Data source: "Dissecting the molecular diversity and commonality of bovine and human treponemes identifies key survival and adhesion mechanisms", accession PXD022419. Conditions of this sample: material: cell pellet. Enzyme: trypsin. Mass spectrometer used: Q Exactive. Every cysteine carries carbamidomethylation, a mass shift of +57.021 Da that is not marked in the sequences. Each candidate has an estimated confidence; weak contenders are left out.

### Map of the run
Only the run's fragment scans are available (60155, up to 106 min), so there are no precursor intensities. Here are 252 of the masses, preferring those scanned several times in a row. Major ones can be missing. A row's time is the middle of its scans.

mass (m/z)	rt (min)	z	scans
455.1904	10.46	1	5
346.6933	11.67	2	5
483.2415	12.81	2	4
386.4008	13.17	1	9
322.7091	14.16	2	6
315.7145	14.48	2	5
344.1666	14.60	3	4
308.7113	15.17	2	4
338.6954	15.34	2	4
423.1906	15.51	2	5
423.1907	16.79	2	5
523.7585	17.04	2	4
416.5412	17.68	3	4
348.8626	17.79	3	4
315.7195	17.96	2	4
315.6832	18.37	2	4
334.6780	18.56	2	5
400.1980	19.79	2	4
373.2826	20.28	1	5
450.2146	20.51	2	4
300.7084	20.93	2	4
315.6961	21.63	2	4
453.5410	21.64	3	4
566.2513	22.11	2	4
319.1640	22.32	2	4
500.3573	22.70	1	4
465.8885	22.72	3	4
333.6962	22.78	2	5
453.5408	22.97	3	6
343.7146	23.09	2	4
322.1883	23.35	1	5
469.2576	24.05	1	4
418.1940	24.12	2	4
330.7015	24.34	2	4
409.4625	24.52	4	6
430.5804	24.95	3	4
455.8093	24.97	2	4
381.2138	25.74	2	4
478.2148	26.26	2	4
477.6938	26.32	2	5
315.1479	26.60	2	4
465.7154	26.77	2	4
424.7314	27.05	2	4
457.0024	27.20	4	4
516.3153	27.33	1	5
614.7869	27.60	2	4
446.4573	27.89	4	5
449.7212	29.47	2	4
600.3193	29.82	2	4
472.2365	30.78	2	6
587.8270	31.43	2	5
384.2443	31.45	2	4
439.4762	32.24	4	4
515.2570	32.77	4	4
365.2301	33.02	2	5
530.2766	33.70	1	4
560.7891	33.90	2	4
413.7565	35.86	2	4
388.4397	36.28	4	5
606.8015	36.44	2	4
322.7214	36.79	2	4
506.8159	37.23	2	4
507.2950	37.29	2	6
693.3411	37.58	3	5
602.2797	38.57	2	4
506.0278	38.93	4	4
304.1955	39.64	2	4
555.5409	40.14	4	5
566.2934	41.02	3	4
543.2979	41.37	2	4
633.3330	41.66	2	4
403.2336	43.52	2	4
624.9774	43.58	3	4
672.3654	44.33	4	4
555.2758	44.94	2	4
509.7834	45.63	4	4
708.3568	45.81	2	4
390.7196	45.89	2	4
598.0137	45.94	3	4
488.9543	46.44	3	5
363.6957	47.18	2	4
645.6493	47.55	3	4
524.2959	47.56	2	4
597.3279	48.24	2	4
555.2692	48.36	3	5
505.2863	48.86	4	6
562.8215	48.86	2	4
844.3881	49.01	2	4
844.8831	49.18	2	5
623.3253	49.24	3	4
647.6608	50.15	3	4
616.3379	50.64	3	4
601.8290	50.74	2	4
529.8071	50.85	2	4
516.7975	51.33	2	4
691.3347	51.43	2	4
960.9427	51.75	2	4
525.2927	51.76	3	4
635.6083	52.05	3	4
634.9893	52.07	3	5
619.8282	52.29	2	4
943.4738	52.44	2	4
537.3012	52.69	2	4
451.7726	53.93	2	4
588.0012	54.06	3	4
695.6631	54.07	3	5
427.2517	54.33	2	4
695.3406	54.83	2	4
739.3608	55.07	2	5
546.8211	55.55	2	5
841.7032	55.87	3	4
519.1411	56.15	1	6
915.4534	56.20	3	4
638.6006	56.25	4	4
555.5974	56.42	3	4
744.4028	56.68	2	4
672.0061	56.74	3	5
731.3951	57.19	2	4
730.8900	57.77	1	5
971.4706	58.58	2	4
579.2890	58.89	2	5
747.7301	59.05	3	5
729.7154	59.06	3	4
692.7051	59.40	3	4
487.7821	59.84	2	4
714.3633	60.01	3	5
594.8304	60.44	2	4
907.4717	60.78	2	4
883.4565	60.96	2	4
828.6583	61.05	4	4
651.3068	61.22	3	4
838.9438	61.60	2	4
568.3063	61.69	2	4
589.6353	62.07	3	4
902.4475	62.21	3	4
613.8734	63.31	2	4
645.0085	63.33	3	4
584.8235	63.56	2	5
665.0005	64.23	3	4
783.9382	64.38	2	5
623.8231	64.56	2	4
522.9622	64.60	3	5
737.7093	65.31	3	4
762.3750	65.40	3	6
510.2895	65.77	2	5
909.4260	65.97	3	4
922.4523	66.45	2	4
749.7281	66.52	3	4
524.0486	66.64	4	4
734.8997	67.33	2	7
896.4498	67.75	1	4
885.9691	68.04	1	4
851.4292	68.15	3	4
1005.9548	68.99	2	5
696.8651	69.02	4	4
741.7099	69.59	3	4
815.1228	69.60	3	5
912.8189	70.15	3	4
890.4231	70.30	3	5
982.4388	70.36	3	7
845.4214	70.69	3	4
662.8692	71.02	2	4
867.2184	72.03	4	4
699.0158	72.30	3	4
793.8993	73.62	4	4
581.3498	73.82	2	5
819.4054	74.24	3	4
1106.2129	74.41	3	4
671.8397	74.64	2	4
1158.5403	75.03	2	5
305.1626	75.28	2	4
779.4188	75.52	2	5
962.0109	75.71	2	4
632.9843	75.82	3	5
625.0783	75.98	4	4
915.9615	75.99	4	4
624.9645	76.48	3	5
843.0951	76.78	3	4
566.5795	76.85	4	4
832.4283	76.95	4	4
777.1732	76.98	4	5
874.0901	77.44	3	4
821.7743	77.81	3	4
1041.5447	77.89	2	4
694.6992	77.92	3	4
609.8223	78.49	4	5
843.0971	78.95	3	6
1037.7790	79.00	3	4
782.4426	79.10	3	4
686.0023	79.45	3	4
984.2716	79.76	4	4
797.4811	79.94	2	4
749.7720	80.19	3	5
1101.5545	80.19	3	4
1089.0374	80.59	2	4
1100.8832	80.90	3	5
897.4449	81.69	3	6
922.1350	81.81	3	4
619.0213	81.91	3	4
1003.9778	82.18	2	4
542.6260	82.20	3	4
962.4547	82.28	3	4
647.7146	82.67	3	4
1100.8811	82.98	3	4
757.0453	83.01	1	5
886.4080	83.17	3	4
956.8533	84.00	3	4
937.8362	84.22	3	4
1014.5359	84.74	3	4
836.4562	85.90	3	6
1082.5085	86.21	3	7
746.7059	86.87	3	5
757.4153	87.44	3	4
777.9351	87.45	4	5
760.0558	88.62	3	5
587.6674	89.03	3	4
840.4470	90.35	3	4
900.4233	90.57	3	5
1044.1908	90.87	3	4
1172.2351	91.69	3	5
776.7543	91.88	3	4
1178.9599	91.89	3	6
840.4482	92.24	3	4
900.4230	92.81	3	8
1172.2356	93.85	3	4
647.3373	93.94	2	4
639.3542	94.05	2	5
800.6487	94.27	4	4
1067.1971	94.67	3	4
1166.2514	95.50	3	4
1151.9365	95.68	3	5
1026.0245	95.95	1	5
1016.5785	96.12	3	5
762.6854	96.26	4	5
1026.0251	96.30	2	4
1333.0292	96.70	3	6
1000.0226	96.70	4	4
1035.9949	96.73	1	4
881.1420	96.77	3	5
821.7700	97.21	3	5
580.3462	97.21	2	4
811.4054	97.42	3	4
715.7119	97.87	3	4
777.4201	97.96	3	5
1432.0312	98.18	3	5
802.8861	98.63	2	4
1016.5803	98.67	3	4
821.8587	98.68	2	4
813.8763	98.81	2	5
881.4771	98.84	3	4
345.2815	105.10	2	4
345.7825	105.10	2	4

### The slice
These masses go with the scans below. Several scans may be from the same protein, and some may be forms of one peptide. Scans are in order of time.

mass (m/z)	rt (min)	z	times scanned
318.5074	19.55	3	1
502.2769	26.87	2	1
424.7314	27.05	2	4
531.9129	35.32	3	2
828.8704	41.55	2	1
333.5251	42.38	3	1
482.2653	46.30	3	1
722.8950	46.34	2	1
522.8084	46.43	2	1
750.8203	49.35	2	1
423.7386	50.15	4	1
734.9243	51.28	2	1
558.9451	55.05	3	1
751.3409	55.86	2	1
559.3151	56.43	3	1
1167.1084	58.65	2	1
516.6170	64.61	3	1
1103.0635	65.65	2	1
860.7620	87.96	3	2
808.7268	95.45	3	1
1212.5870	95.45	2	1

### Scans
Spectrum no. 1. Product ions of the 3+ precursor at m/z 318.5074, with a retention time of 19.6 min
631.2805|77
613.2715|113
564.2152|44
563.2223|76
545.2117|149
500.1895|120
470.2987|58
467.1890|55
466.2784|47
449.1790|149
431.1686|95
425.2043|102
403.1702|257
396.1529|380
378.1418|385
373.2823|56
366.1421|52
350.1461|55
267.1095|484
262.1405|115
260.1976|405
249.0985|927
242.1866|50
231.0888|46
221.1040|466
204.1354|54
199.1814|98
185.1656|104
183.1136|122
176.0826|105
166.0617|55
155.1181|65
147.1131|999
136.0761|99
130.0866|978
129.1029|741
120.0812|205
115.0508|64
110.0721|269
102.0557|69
Sequences that fit:
  EHEANLIK: 99%
From: Glutamate dehydrogenase (gluD, A0A0B7GUB4, Treponema phagedenis)
Labelled peaks: 102.0557 -> a1, 110.0721 -> imm. H, 129.1029 -> y1-H2O, 130.0866 -> y1-NH3, 147.1131 -> y1, 242.1866 -> y2-H2O, 249.0985 -> b2-H2O, 260.1976 -> y2, 267.1095 -> b2, 373.2823 -> y3, 378.1418 -> b3-H2O, 396.1529 -> b3, 449.1790 -> b4-H2O, 467.1890 -> b4, 470.2987 -> y4-NH3, 563.2223 -> b5-H2O

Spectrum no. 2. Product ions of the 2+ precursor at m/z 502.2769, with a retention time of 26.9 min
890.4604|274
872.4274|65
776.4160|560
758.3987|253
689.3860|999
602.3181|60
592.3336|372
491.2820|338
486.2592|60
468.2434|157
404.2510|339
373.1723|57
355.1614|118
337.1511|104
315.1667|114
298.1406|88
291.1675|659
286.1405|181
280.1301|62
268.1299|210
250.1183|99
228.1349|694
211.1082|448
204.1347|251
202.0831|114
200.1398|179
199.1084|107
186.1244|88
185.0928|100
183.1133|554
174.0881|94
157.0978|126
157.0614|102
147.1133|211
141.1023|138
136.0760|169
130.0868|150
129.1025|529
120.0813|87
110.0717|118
Sequences that fit:
  LNSPTSLSGK: 99%
From: Lipoprotein (FUT82_16435, A0A0B7GYT7, Treponema phagedenis)
Labelled peaks: 129.1025 -> y1-H2O, 130.0868 -> y1-NH3, 147.1133 -> y1, 157.0978 -> internal-SP-CO, 174.0881 -> internal-NS-CO, 185.0928 -> internal-SP, 186.1244 -> y2-H2O, 199.1084 -> internal-PT, 200.1398 -> a2, 202.0831 -> internal-NS, 204.1347 -> y2, 211.1082 -> b2-NH3, 228.1349 -> b2, 268.1299 -> internal-SPT-H2O, 286.1405 -> internal-SPT, 291.1675 -> y3, 298.1406 -> b3-NH3, 315.1667 -> b3, 373.1723 -> internal-SPTS, 404.2510 -> y4, 486.2592 -> internal-PTSLS, 491.2820 -> y5, 592.3336 -> y6, 689.3860 -> y7, 758.3987 -> y8-H2O, 776.4160 -> y8, 890.4604 -> y9

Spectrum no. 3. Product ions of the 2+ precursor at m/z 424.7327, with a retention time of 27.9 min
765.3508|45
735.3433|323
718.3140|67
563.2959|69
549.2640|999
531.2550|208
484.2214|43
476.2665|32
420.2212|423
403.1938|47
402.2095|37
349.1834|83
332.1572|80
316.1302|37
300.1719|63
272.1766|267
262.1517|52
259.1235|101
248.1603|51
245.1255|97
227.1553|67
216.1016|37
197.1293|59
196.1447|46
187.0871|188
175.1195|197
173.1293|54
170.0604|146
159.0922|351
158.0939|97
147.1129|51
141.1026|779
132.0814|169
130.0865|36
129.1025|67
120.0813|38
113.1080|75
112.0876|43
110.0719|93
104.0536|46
Sequences that fit:
  QLMEVTK: 90%
From: Lipoprotein (FUT82_16435, A0A0B7GYT7, Treponema phagedenis)
Labelled peaks: 104.0536 -> imm. M, 129.1025 -> y1-H2O, 130.0865 -> y1-NH3, 147.1129 -> y1, 248.1603 -> y2, 476.2665 -> y4, 484.2214 -> b4-H2O
Probably mixed in: LWEASSR, charge 2, m/z 424.72; its peaks: 175.1195 -> y1, 262.1517 -> y2, 300.1719 -> b2, 349.1834 -> y3, 420.2212 -> y4, 549.2640 -> y5, 735.3433 -> y6

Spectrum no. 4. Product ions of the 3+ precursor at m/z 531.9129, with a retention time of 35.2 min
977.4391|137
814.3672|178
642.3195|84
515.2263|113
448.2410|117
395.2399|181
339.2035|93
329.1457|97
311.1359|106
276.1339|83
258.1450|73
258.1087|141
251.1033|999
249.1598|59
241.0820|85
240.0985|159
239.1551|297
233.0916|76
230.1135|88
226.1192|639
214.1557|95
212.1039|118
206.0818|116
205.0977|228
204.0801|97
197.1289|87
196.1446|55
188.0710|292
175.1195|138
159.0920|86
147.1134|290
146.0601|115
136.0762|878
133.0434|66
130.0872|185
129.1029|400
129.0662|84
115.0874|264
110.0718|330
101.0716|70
Sequences that fit:
  DYPQLYGDGHTAEK: 90%
From: UDP-2,3-diacetamido-2,3-dideoxy-D-glucuronate 2-epimerase (wbpI, A0A0B7H0F6, Treponema phagedenis)
Labelled peaks: 101.0716 -> imm. Q, 110.0718 -> imm. H, 129.1029 -> y1-H2O, 130.0872 -> y1-NH3, 136.0762 -> imm. Y, 147.1134 -> y1, 226.1192 -> internal-PQ, 251.1033 -> a2, 258.1450 -> y2-H2O, 339.2035 -> internal-PQL, 448.2410 -> y4, 642.3195 -> y6, 814.3672 -> y8, 977.4391 -> y9

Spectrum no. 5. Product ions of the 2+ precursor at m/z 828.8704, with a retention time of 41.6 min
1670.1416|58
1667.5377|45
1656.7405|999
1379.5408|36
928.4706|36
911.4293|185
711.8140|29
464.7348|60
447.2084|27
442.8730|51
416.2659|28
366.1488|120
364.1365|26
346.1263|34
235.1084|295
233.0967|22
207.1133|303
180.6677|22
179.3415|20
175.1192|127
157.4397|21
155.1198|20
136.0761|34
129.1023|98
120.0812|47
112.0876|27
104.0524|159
Sequences that fit:
  SFMMTMPEEQNRR: 90%
From: UDP-2,3-diacetamido-2,3-dideoxy-D-glucuronate 2-epimerase (wbpI, A0A0B7H0F6, Treponema phagedenis)
Labelled peaks: 104.0524 -> imm. M, 112.0876 -> imm. R-NH3, 120.0812 -> imm. F, 175.1192 -> y1, 207.1133 -> a2, 233.0967 -> internal-MT, 235.1084 -> b2, 346.1263 -> internal-MMT-H2O, 364.1365 -> internal-MMT, 366.1488 -> b3, 464.7348 -> y7++, 711.8140 -> y11++, 911.4293 -> y7-NH3, 1656.7405 -> precursor

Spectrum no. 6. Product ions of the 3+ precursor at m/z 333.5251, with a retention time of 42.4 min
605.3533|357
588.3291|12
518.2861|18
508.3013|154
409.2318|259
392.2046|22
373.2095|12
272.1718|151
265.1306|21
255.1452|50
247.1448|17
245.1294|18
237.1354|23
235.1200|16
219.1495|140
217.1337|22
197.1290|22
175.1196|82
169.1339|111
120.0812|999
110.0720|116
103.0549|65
Sequences that fit:
  FVFPVHPR: 99%
From: UDP-2,3-diacetamido-2,3-dideoxy-D-glucuronate 2-epimerase (wbpI, A0A0B7H0F6, Treponema phagedenis)
Labelled peaks: 110.0720 -> imm. H, 120.0812 -> imm. F, 169.1339 -> internal-PV-CO, 175.1196 -> y1, 197.1290 -> internal-PV, 217.1337 -> internal-FP-CO, 219.1495 -> a2, 235.1200 -> internal-HP, 237.1354 -> internal-VH, 245.1294 -> internal-FP, 247.1448 -> b2, 255.1452 -> y2-NH3, 272.1718 -> y2, 392.2046 -> y3-NH3, 409.2318 -> y3, 508.3013 -> y4, 588.3291 -> y5-NH3, 605.3533 -> y5

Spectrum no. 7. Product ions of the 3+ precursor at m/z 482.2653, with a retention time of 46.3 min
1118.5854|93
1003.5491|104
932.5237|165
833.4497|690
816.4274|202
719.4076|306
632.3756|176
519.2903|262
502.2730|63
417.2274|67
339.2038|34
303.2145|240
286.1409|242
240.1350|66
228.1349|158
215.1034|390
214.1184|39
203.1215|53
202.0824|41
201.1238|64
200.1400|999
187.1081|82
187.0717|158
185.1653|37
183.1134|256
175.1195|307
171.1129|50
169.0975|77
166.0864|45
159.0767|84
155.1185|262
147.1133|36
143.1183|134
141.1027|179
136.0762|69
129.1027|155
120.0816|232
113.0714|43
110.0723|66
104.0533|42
Sequences that fit:
  NIVDAVNSLSEKR: 99%
From: UDP-2,3-diacetamido-2,3-dideoxy-D-glucuronate 2-epimerase (wbpI, A0A0B7H0F6, Treponema phagedenis)
Labelled peaks: 143.1183 -> internal-AV-CO, 159.0767 -> internal-DA-CO, 171.1129 -> internal-AV, 175.1195 -> y1, 183.1134 -> internal-SL-H2O, 187.0717 -> internal-DA, 187.1081 -> internal-VD-CO, 200.1400 -> a2, 201.1238 -> internal-SL, 202.0824 -> internal-NS, 214.1184 -> internal-VN, 215.1034 -> internal-VD, 228.1349 -> b2, 286.1409 -> internal-VDA, 303.2145 -> y2, 417.2274 -> y7++, 519.2903 -> y4, 632.3756 -> y5, 719.4076 -> y6, 816.4274 -> y7-NH3, 833.4497 -> y7, 932.5237 -> y8, 1003.5491 -> y9, 1118.5854 -> y10

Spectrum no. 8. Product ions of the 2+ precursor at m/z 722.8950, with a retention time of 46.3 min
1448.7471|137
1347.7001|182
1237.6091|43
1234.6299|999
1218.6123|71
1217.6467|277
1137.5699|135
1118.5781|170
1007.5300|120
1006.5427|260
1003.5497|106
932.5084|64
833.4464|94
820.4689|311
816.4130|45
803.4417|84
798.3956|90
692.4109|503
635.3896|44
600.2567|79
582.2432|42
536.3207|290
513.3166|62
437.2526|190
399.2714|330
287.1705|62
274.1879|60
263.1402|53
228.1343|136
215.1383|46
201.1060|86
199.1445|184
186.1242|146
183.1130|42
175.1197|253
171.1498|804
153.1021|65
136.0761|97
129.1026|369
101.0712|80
The same neutral mass as scan 7, in a different charge state and at about the same time. Recurring here: scan 7's b2, y1, y7, y8, y9 and y10.
Sequences that fit:
  NIVDAVNSLSEKR: 99%
From: UDP-2,3-diacetamido-2,3-dideoxy-D-glucuronate 2-epimerase (wbpI, A0A0B7H0F6, Treponema phagedenis)
Labelled peaks: 175.1197 -> y1, 228.1343 -> b2, 816.4130 -> y7-NH3, 833.4464 -> y7, 932.5084 -> y8, 1003.5497 -> y9, 1118.5781 -> y10, 1217.6467 -> y11
Probably mixed in: VVDDTGKTLPMGEQGVVYVR, charge 3, m/z 721.71; its peaks: 199.1445 -> b2, 274.1879 -> y2, 437.2526 -> y3, 536.3207 -> y4, 635.3896 -> y5, 692.4109 -> y6, 820.4689 -> y7, 1137.5699 -> y10, 1234.6299 -> y11, 1347.7001 -> y12, 1448.7471 -> y13

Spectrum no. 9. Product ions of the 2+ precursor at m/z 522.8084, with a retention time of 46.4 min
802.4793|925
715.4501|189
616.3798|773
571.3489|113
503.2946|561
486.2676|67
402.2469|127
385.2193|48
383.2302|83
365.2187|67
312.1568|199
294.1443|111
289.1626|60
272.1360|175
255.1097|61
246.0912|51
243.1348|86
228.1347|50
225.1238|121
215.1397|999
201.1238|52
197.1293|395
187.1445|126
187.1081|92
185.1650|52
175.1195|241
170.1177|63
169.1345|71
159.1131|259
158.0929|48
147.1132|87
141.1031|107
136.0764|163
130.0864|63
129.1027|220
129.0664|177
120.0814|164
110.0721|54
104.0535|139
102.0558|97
Sequences that fit:
  EISVITLNR: 99%
From: Lipoprotein (FUT82_16435, A0A0B7GYT7, Treponema phagedenis)
Labelled peaks: 102.0558 -> a1, 158.0929 -> y1-NH3, 159.1131 -> internal-SV-CO, 175.1195 -> y1, 187.1081 -> internal-SV, 201.1238 -> internal-IS, 215.1397 -> a2, 225.1238 -> b2-H2O, 228.1347 -> internal-LN, 243.1348 -> b2, 272.1360 -> y2-NH3, 289.1626 -> y2, 312.1568 -> b3-H2O, 385.2193 -> y3-NH3, 402.2469 -> y3, 486.2676 -> y4-NH3, 503.2946 -> y4, 616.3798 -> y5, 715.4501 -> y6, 802.4793 -> y7

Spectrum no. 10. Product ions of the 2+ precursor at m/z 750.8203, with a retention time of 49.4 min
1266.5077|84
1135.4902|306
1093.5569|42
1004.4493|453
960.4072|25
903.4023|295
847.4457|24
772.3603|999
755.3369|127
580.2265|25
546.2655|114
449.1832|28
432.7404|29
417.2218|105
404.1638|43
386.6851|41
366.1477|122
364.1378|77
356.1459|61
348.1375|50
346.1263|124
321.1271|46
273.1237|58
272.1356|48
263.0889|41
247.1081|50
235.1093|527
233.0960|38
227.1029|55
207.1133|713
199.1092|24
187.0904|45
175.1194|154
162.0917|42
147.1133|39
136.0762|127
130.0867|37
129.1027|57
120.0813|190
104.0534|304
Relative to scan 5, this peptide measures about 156.10 Da lighter. Recurring here: scan 5's b2, b3 and y1. Moved by the same mass, divided by the ion's charge: that scan's y7++ to 386.6851 (y6++ here).
Sequences that fit:
  SFMMTMPEEQNR: 99%
From: UDP-2,3-diacetamido-2,3-dideoxy-D-glucuronate 2-epimerase (wbpI, A0A0B7H0F6, Treponema phagedenis)
Labelled peaks: 104.0534 -> imm. M, 120.0813 -> imm. F, 175.1194 -> y1, 199.1092 -> internal-PE-CO, 207.1133 -> a2, 227.1029 -> internal-PE, 233.0960 -> internal-MT, 235.1093 -> b2, 263.0889 -> internal-MM, 272.1356 -> y2-NH3, 346.1263 -> internal-MMT-H2O, 348.1375 -> b3-H2O, 356.1459 -> internal-PEE, 364.1378 -> internal-MMT, 366.1477 -> b3, 386.6851 -> y6++, 417.2218 -> y3, 546.2655 -> y4, 580.2265 -> b5-H2O, 755.3369 -> y6-NH3, 772.3603 -> y6, 903.4023 -> y7, 1004.4493 -> y8, 1135.4902 -> y9

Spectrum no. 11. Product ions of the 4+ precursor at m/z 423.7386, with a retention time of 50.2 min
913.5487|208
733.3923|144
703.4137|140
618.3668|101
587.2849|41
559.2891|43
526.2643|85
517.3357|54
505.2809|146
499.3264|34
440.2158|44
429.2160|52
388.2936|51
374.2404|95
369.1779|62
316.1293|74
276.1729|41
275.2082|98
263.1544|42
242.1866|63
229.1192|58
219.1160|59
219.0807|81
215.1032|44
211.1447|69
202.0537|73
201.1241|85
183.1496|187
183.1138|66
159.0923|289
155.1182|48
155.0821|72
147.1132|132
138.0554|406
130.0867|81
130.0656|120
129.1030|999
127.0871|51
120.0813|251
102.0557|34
Sequences that fit:
  AM(+15.99)VDAFKPIWELKK: 99%
From: Glutamate dehydrogenase (gluD, A0A0B7GUB4, Treponema phagedenis)
Labelled peaks: 102.0557 -> imm. E, 120.0813 -> imm. F, 129.1030 -> y1-H2O, 130.0867 -> y1-NH3, 147.1132 -> y1, 155.0821 -> b2-CH4SO, 159.0923 -> imm. W, 219.0807 -> b2, 275.2082 -> y2, 369.1779 -> b4-CH4SO, 388.2936 -> y3, 429.2160 -> internal-IWE, 440.2158 -> b5-CH4SO, 499.3264 -> y4-H2O, 517.3357 -> y4, 526.2643 -> internal-PIWE, 703.4137 -> y5, 913.5487 -> y7
Probably mixed in: LDIMGGLK, charge 2, m/z 423.74; its peaks: 229.1192 -> b2, 374.2404 -> y4, 505.2809 -> y5, 587.2849 -> b6, 618.3668 -> y6, 733.3923 -> y7

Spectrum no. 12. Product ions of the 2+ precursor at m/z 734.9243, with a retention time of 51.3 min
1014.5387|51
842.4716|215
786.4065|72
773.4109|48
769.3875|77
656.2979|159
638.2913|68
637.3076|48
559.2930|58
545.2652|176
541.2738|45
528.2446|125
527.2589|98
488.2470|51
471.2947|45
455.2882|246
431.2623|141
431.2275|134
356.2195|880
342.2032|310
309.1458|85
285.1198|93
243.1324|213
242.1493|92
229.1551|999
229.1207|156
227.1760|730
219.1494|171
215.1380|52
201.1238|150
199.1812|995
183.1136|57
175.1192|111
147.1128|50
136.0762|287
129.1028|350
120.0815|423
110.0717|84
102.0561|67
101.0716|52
Sequences that fit:
  IIEVLQGGTSKNPL: 90%
From: UDP-2,3-diacetamido-2,3-dideoxy-D-glucuronate 2-epimerase (wbpI, A0A0B7H0F6, Treponema phagedenis)
Labelled peaks: 101.0716 -> imm. Q, 102.0561 -> imm. E, 199.1812 -> a2, 201.1238 -> internal-EV-CO, 215.1380 -> internal-IE-CO, 227.1760 -> b2, 229.1207 -> internal-EV, 229.1551 -> y2, 242.1493 -> internal-LQ, 243.1324 -> internal-IE, 342.2032 -> internal-IEV, 356.2195 -> b3, 431.2275 -> internal-TSKN, 455.2882 -> b4, 471.2947 -> y4, 773.4109 -> y8

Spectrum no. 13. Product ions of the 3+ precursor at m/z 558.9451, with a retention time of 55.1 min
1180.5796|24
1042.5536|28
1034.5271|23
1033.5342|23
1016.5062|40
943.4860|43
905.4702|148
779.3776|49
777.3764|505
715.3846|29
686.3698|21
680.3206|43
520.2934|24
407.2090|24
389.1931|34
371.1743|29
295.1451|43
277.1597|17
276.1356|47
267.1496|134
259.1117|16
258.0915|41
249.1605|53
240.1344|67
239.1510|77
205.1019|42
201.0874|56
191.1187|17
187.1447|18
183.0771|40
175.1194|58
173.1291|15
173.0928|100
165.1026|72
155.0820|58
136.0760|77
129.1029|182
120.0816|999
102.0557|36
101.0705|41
Sequences that fit:
  EAFFFQKPCITMR: 99%
From: UDP-2,3-diacetamido-2,3-dideoxy-D-glucuronate 2-epimerase (wbpI, A0A0B7H0F6, Treponema phagedenis)
Labelled peaks: 101.0705 -> imm. Q, 102.0557 -> a1, 120.0816 -> imm. F, 173.0928 -> a2, 175.1194 -> y1, 183.0771 -> b2-H2O, 201.0874 -> b2, 258.0915 -> internal-PC, 267.1496 -> internal-FF-CO, 276.1356 -> internal-FQ, 295.1451 -> internal-FF, 371.1743 -> internal-PCI, 389.1931 -> y6++, 407.2090 -> y3, 520.2934 -> y4, 680.3206 -> y5, 777.3764 -> y6, 905.4702 -> y7, 1016.5062 -> y8-NH3, 1033.5342 -> y8

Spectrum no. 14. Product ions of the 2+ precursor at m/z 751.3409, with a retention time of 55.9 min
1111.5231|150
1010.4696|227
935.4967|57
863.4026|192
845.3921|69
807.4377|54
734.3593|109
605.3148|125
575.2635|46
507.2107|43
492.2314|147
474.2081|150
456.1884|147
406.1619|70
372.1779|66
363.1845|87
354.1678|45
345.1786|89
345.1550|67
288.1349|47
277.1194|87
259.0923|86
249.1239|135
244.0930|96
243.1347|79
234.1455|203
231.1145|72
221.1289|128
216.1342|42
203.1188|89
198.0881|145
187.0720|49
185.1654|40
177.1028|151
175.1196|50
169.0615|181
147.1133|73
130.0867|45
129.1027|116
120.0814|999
Sequences that fit:
  EGGFTFEELEESK: 99%
From: Glutamate dehydrogenase (gluD, A0A0B7GUB4, Treponema phagedenis)
Labelled peaks: 120.0814 -> imm. F, 129.1027 -> y1-H2O, 130.0867 -> y1-NH3, 147.1133 -> y1, 169.0615 -> b2-H2O, 187.0720 -> b2, 216.1342 -> y2-H2O, 221.1289 -> internal-FT-CO, 231.1145 -> internal-FT-H2O, 234.1455 -> y2, 243.1347 -> internal-EL, 244.0930 -> b3, 249.1239 -> internal-FT, 259.0923 -> internal-EE, 277.1194 -> internal-FE, 345.1786 -> y3-H2O, 354.1678 -> internal-EEL-H2O, 363.1845 -> y3, 372.1779 -> internal-EEL, 406.1619 -> internal-FEE, 492.2314 -> y4, 507.2107 -> internal-TFEE, 605.3148 -> y5, 734.3593 -> y6, 845.3921 -> y7-H2O, 863.4026 -> y7, 1010.4696 -> y8, 1111.5231 -> y9

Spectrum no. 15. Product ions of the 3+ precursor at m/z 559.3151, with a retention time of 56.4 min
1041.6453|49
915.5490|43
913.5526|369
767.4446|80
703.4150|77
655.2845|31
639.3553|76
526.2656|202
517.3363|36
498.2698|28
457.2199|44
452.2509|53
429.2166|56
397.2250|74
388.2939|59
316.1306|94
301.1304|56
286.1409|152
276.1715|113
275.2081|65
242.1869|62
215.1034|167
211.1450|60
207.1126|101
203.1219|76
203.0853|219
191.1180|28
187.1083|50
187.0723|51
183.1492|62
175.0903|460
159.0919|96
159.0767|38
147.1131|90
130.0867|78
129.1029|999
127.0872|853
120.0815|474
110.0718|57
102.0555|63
Compared with scan 11, the neutral mass is about 16.00 Da lighter. The peaks in common include scan 11's y1, y2, y3, y4, y5 and y7. Shifted by that mass: that scan's b2 to 203.0853.
Sequences that fit:
  AMVDAFKPIWELKK: 99%
From: Glutamate dehydrogenase (gluD, A0A0B7GUB4, Treponema phagedenis)
Labelled peaks: 102.0555 -> imm. E, 120.0815 -> imm. F, 129.1029 -> y1-H2O, 130.0867 -> y1-NH3, 147.1131 -> y1, 159.0919 -> imm. W, 175.0903 -> a2, 203.0853 -> b2, 275.2081 -> y2, 286.1409 -> internal-VDA, 388.2939 -> y3, 397.2250 -> internal-PIW, 429.2166 -> internal-IWE, 517.3363 -> y4, 526.2656 -> internal-PIWE, 639.3553 -> internal-PIWEL, 703.4150 -> y5, 767.4446 -> internal-PIWELK, 913.5526 -> y7, 1041.6453 -> y8

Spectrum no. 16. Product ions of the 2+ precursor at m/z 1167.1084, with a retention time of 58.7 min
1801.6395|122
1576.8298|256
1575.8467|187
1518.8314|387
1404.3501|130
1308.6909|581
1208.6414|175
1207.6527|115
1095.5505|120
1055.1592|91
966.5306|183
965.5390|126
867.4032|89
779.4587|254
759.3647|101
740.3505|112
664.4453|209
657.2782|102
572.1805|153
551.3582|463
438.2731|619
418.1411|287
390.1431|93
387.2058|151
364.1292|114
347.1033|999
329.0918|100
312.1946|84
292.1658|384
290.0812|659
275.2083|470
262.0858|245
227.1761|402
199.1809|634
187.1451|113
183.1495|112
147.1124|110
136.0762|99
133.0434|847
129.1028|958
Sequences that fit:
  LICEGANGPITLEADDILYKK: 99%
From: Glutamate dehydrogenase (gluD, A0A0B7GUB4, Treponema phagedenis)
Labelled peaks: 129.1028 -> y1-H2O, 133.0434 -> imm. C(cam), 136.0762 -> imm. Y, 147.1124 -> y1, 199.1809 -> a2, 227.1761 -> b2, 262.0858 -> internal-CE-CO, 275.2083 -> y2, 290.0812 -> internal-CE, 292.1658 -> internal-YK, 329.0918 -> internal-CEG-H2O, 347.1033 -> internal-CEG, 387.2058 -> b3, 418.1411 -> internal-CEGA, 438.2731 -> y3, 551.3582 -> y4, 664.4453 -> y5, 740.3505 -> b7-H2O, 779.4587 -> y6, 965.5390 -> y8, 1207.6527 -> y10, 1308.6909 -> y11, 1518.8314 -> y13, 1575.8467 -> y14

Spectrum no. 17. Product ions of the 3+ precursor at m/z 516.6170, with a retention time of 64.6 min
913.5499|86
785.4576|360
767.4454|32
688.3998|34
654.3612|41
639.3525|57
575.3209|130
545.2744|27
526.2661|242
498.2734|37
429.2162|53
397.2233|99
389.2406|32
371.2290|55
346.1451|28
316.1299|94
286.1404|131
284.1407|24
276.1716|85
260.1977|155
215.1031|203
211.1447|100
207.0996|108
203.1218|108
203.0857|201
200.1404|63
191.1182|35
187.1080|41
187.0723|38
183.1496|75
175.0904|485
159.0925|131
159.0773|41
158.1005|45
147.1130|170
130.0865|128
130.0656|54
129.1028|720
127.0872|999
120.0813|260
Relative to scan 15, the neutral mass is about 128.09 Da lighter. The peaks in common include that scan's b2 and y1. Shifted by that mass: that scan's y3 to 260.1977 (y2 here), y4 to 389.2406 (y3 here), y5 to 575.3209 (y4 here), y7 to 785.4576 (y6 here), y8 to 913.5499 (y7 here).
Sequences that fit:
  AMVDAFKPIWELK: 99%
From: Glutamate dehydrogenase (gluD, A0A0B7GUB4, Treponema phagedenis)
Labelled peaks: 120.0813 -> imm. F, 129.1028 -> y1-H2O, 130.0865 -> y1-NH3, 147.1130 -> y1, 159.0925 -> imm. W, 175.0904 -> a2, 203.0857 -> b2, 260.1977 -> y2, 284.1407 -> b3-H2O, 286.1404 -> internal-VDA, 346.1451 -> internal-MVD, 371.2290 -> y3-H2O, 389.2406 -> y3, 397.2233 -> internal-PIW, 429.2162 -> internal-IWE, 526.2661 -> internal-PIWE, 575.3209 -> y4, 639.3525 -> internal-PIWEL, 688.3998 -> y5, 767.4454 -> y6-H2O, 785.4576 -> y6, 913.5499 -> y7

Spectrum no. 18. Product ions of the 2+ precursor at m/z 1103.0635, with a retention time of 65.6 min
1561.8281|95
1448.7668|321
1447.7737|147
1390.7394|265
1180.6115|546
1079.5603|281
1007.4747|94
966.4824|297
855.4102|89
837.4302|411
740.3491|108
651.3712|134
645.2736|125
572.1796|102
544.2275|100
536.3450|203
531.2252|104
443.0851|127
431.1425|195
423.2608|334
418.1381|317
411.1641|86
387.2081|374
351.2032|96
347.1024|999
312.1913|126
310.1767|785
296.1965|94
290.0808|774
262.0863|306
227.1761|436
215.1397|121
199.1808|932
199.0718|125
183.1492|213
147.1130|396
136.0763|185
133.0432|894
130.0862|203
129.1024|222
Relative to scan 16, this peptide measures about 128.09 Da lighter. Shared peaks include that scan's b2, b3 and y1. Moved by the same mass: that scan's y3 to 310.1767 (y2 here), y4 to 423.2608 (y3 here), y5 to 536.3450 (y4 here), y6 to 651.3712 (y5 here), y8 to 837.4302 (y7 here).
Sequences that fit:
  LICEGANGPITLEADDILYK: 99%
From: Glutamate dehydrogenase (gluD, A0A0B7GUB4, Treponema phagedenis)
Labelled peaks: 129.1024 -> y1-H2O, 130.0862 -> y1-NH3, 133.0432 -> imm. C(cam), 136.0763 -> imm. Y, 147.1130 -> y1, 199.1808 -> a2, 215.1397 -> internal-IT, 227.1761 -> b2, 262.0863 -> internal-CE-CO, 290.0808 -> internal-CE, 310.1767 -> y2, 312.1913 -> internal-PIT, 347.1024 -> internal-CEG, 387.2081 -> b3, 418.1381 -> internal-CEGA, 423.2608 -> y3, 431.1425 -> internal-EADD, 536.3450 -> y4, 651.3712 -> y5, 740.3491 -> b7-H2O, 837.4302 -> y7, 966.4824 -> y8, 1079.5603 -> y9, 1180.6115 -> y10, 1390.7394 -> y12, 1447.7737 -> y13, 1561.8281 -> y14

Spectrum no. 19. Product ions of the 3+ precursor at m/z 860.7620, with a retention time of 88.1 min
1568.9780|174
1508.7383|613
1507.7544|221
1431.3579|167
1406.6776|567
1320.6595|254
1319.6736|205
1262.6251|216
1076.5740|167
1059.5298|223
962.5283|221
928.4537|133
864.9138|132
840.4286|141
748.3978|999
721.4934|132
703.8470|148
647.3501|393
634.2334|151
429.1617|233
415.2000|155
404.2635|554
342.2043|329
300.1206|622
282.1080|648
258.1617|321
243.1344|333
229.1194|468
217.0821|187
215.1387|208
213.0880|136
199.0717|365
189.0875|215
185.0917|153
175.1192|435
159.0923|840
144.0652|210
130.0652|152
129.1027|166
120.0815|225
Sequences that fit:
  DTTEWVELVTSGWNTLTGADTKR: 99%
From: UDP-2,3-diacetamido-2,3-dideoxy-D-glucuronate 2-epimerase (wbpI, A0A0B7H0F6, Treponema phagedenis)
Labelled peaks: 159.0923 -> imm. W, 175.1192 -> y1, 189.0875 -> a2, 199.0717 -> b2-H2O, 215.1387 -> internal-TL, 217.0821 -> b2, 229.1194 -> internal-VE, 243.1344 -> internal-EL, 300.1206 -> b3-H2O, 342.2043 -> internal-VEL, 404.2635 -> y3, 415.2000 -> internal-EWV, 429.1617 -> b4-H2O, 647.3501 -> y6, 703.8470 -> y13++, 748.3978 -> y7, 962.5283 -> y9, 1076.5740 -> y10, 1319.6736 -> y12, 1507.7544 -> y14

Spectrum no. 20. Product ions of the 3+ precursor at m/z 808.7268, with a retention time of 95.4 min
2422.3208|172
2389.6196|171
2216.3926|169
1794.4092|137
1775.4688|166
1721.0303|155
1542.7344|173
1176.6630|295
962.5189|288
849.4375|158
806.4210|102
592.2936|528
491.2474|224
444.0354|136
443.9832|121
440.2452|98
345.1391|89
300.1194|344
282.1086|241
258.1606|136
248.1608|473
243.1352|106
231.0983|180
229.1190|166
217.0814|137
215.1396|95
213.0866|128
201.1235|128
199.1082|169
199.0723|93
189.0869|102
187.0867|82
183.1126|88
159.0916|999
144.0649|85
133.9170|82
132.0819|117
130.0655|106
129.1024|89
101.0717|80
Compared with scan 19, the neutral mass is about 156.11 Da lighter. Recurring here: that scan's b2. Moved by the same mass: that scan's y3 to 248.1608 (y2 here), y6 to 491.2474 (y5 here), y7 to 592.2936 (y6 here), y9 to 806.4210 (y8 here).
Sequences that fit:
  DTTEWVELVTSGWNTLTGADTK: 60%
From: UDP-2,3-diacetamido-2,3-dideoxy-D-glucuronate 2-epimerase (wbpI, A0A0B7H0F6, Treponema phagedenis), if the peptide is right
Labelled peaks: 129.1024 -> y1-H2O, 159.0916 -> imm. W, 183.1126 -> internal-VT-H2O, 189.0869 -> a2, 199.0723 -> b2-H2O, 201.1235 -> internal-VT, 213.0866 -> internal-TE-H2O, 215.1396 -> internal-TL, 217.0814 -> b2, 229.1190 -> internal-VE, 231.0983 -> internal-TE, 243.1352 -> internal-EL, 248.1608 -> y2, 300.1194 -> b3-H2O, 345.1391 -> internal-TGAD, 491.2474 -> y5, 592.2936 -> y6, 806.4210 -> y8

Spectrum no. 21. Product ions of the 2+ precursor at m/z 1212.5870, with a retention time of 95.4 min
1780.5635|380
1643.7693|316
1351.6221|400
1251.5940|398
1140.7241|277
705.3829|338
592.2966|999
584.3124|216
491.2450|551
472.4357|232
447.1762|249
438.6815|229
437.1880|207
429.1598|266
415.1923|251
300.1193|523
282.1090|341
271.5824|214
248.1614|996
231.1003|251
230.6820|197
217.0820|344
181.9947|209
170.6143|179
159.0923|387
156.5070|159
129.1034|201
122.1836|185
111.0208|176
Against scan 19, the neutral mass is about 156.10 Da lighter. The peaks in common include scan 19's b2. Shifted by that mass: scan 19's y3 to 248.1614 (y2 here), y6 to 491.2450 (y5 here), y7 to 592.2966 (y6 here).
Sequences that fit:
  DTTEWVELVTSGWNTLTGADTK: 90%
From: UDP-2,3-diacetamido-2,3-dideoxy-D-glucuronate 2-epimerase (wbpI, A0A0B7H0F6, Treponema phagedenis)
Labelled peaks: 129.1034 -> y1-H2O, 159.0923 -> imm. W, 217.0820 -> b2, 231.1003 -> internal-TE, 248.1614 -> y2, 300.1193 -> b3-H2O, 429.1598 -> b4-H2O, 447.1762 -> b4, 491.2450 -> y5, 592.2966 -> y6, 705.3829 -> y7

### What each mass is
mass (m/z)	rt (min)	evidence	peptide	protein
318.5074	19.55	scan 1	EHEANLIK	gluD
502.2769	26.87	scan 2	LNSPTSLSGK	Lipoprotein (A0A0B7GYT7)
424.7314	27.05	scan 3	QLMEVTK	Lipoprotein (A0A0B7GYT7)
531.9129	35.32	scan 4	DYPQLYGDGHTAEK	wbpI
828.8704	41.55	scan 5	SFMMTMPEEQNRR	wbpI
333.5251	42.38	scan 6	FVFPVHPR	wbpI
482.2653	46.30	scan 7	NIVDAVNSLSEKR	wbpI
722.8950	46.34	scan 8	NIVDAVNSLSEKR	wbpI
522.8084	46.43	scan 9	EISVITLNR	Lipoprotein (A0A0B7GYT7)
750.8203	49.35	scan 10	SFMMTMPEEQNR	wbpI
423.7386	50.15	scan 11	AM(+15.99)VDAFKPIWELKK	gluD
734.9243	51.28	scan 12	IIEVLQGGTSKNPL	wbpI
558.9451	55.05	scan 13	EAFFFQKPCITMR	wbpI
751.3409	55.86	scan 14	EGGFTFEELEESK	gluD
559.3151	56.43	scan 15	AMVDAFKPIWELKK	gluD
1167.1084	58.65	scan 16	LICEGANGPITLEADDILYKK	gluD
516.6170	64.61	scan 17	AMVDAFKPIWELK	gluD
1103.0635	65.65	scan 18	LICEGANGPITLEADDILYK	gluD
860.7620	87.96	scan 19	DTTEWVELVTSGWNTLTGADTKR	wbpI
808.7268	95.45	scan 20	DTTEWVELVTSGWNTLTGADTK (uncertain)	wbpI, if the peptide is right
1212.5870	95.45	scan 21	DTTEWVELVTSGWNTLTGADTK	wbpI

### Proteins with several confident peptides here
- Scans 1, 11, 14, 15, 16, 17 and 18: 6 peptides of Glutamate dehydrogenase (gluD, A0A0B7GUB4, Treponema phagedenis). These scans cover residues 256-268, 307-314, 317-337 and 380-393 of its 421 residues.
- Scans 2, 3 and 9: 3 peptides of Lipoprotein (FUT82_16435, A0A0B7GYT7, Treponema phagedenis). These scans cover residues 48-56 and 65-81 of its 186 residues.
- Scans 4, 5, 6, 7, 8, 10, 12, 13, 19 and 21: 9 peptides of UDP-2,3-diacetamido-2,3-dideoxy-D-glucuronate 2-epimerase (wbpI, A0A0B7H0F6, Treponema phagedenis). These scans cover residues 125-137, 222-242, 289-324 and 337-364 of its 364 residues. Scan 20 may belong here too.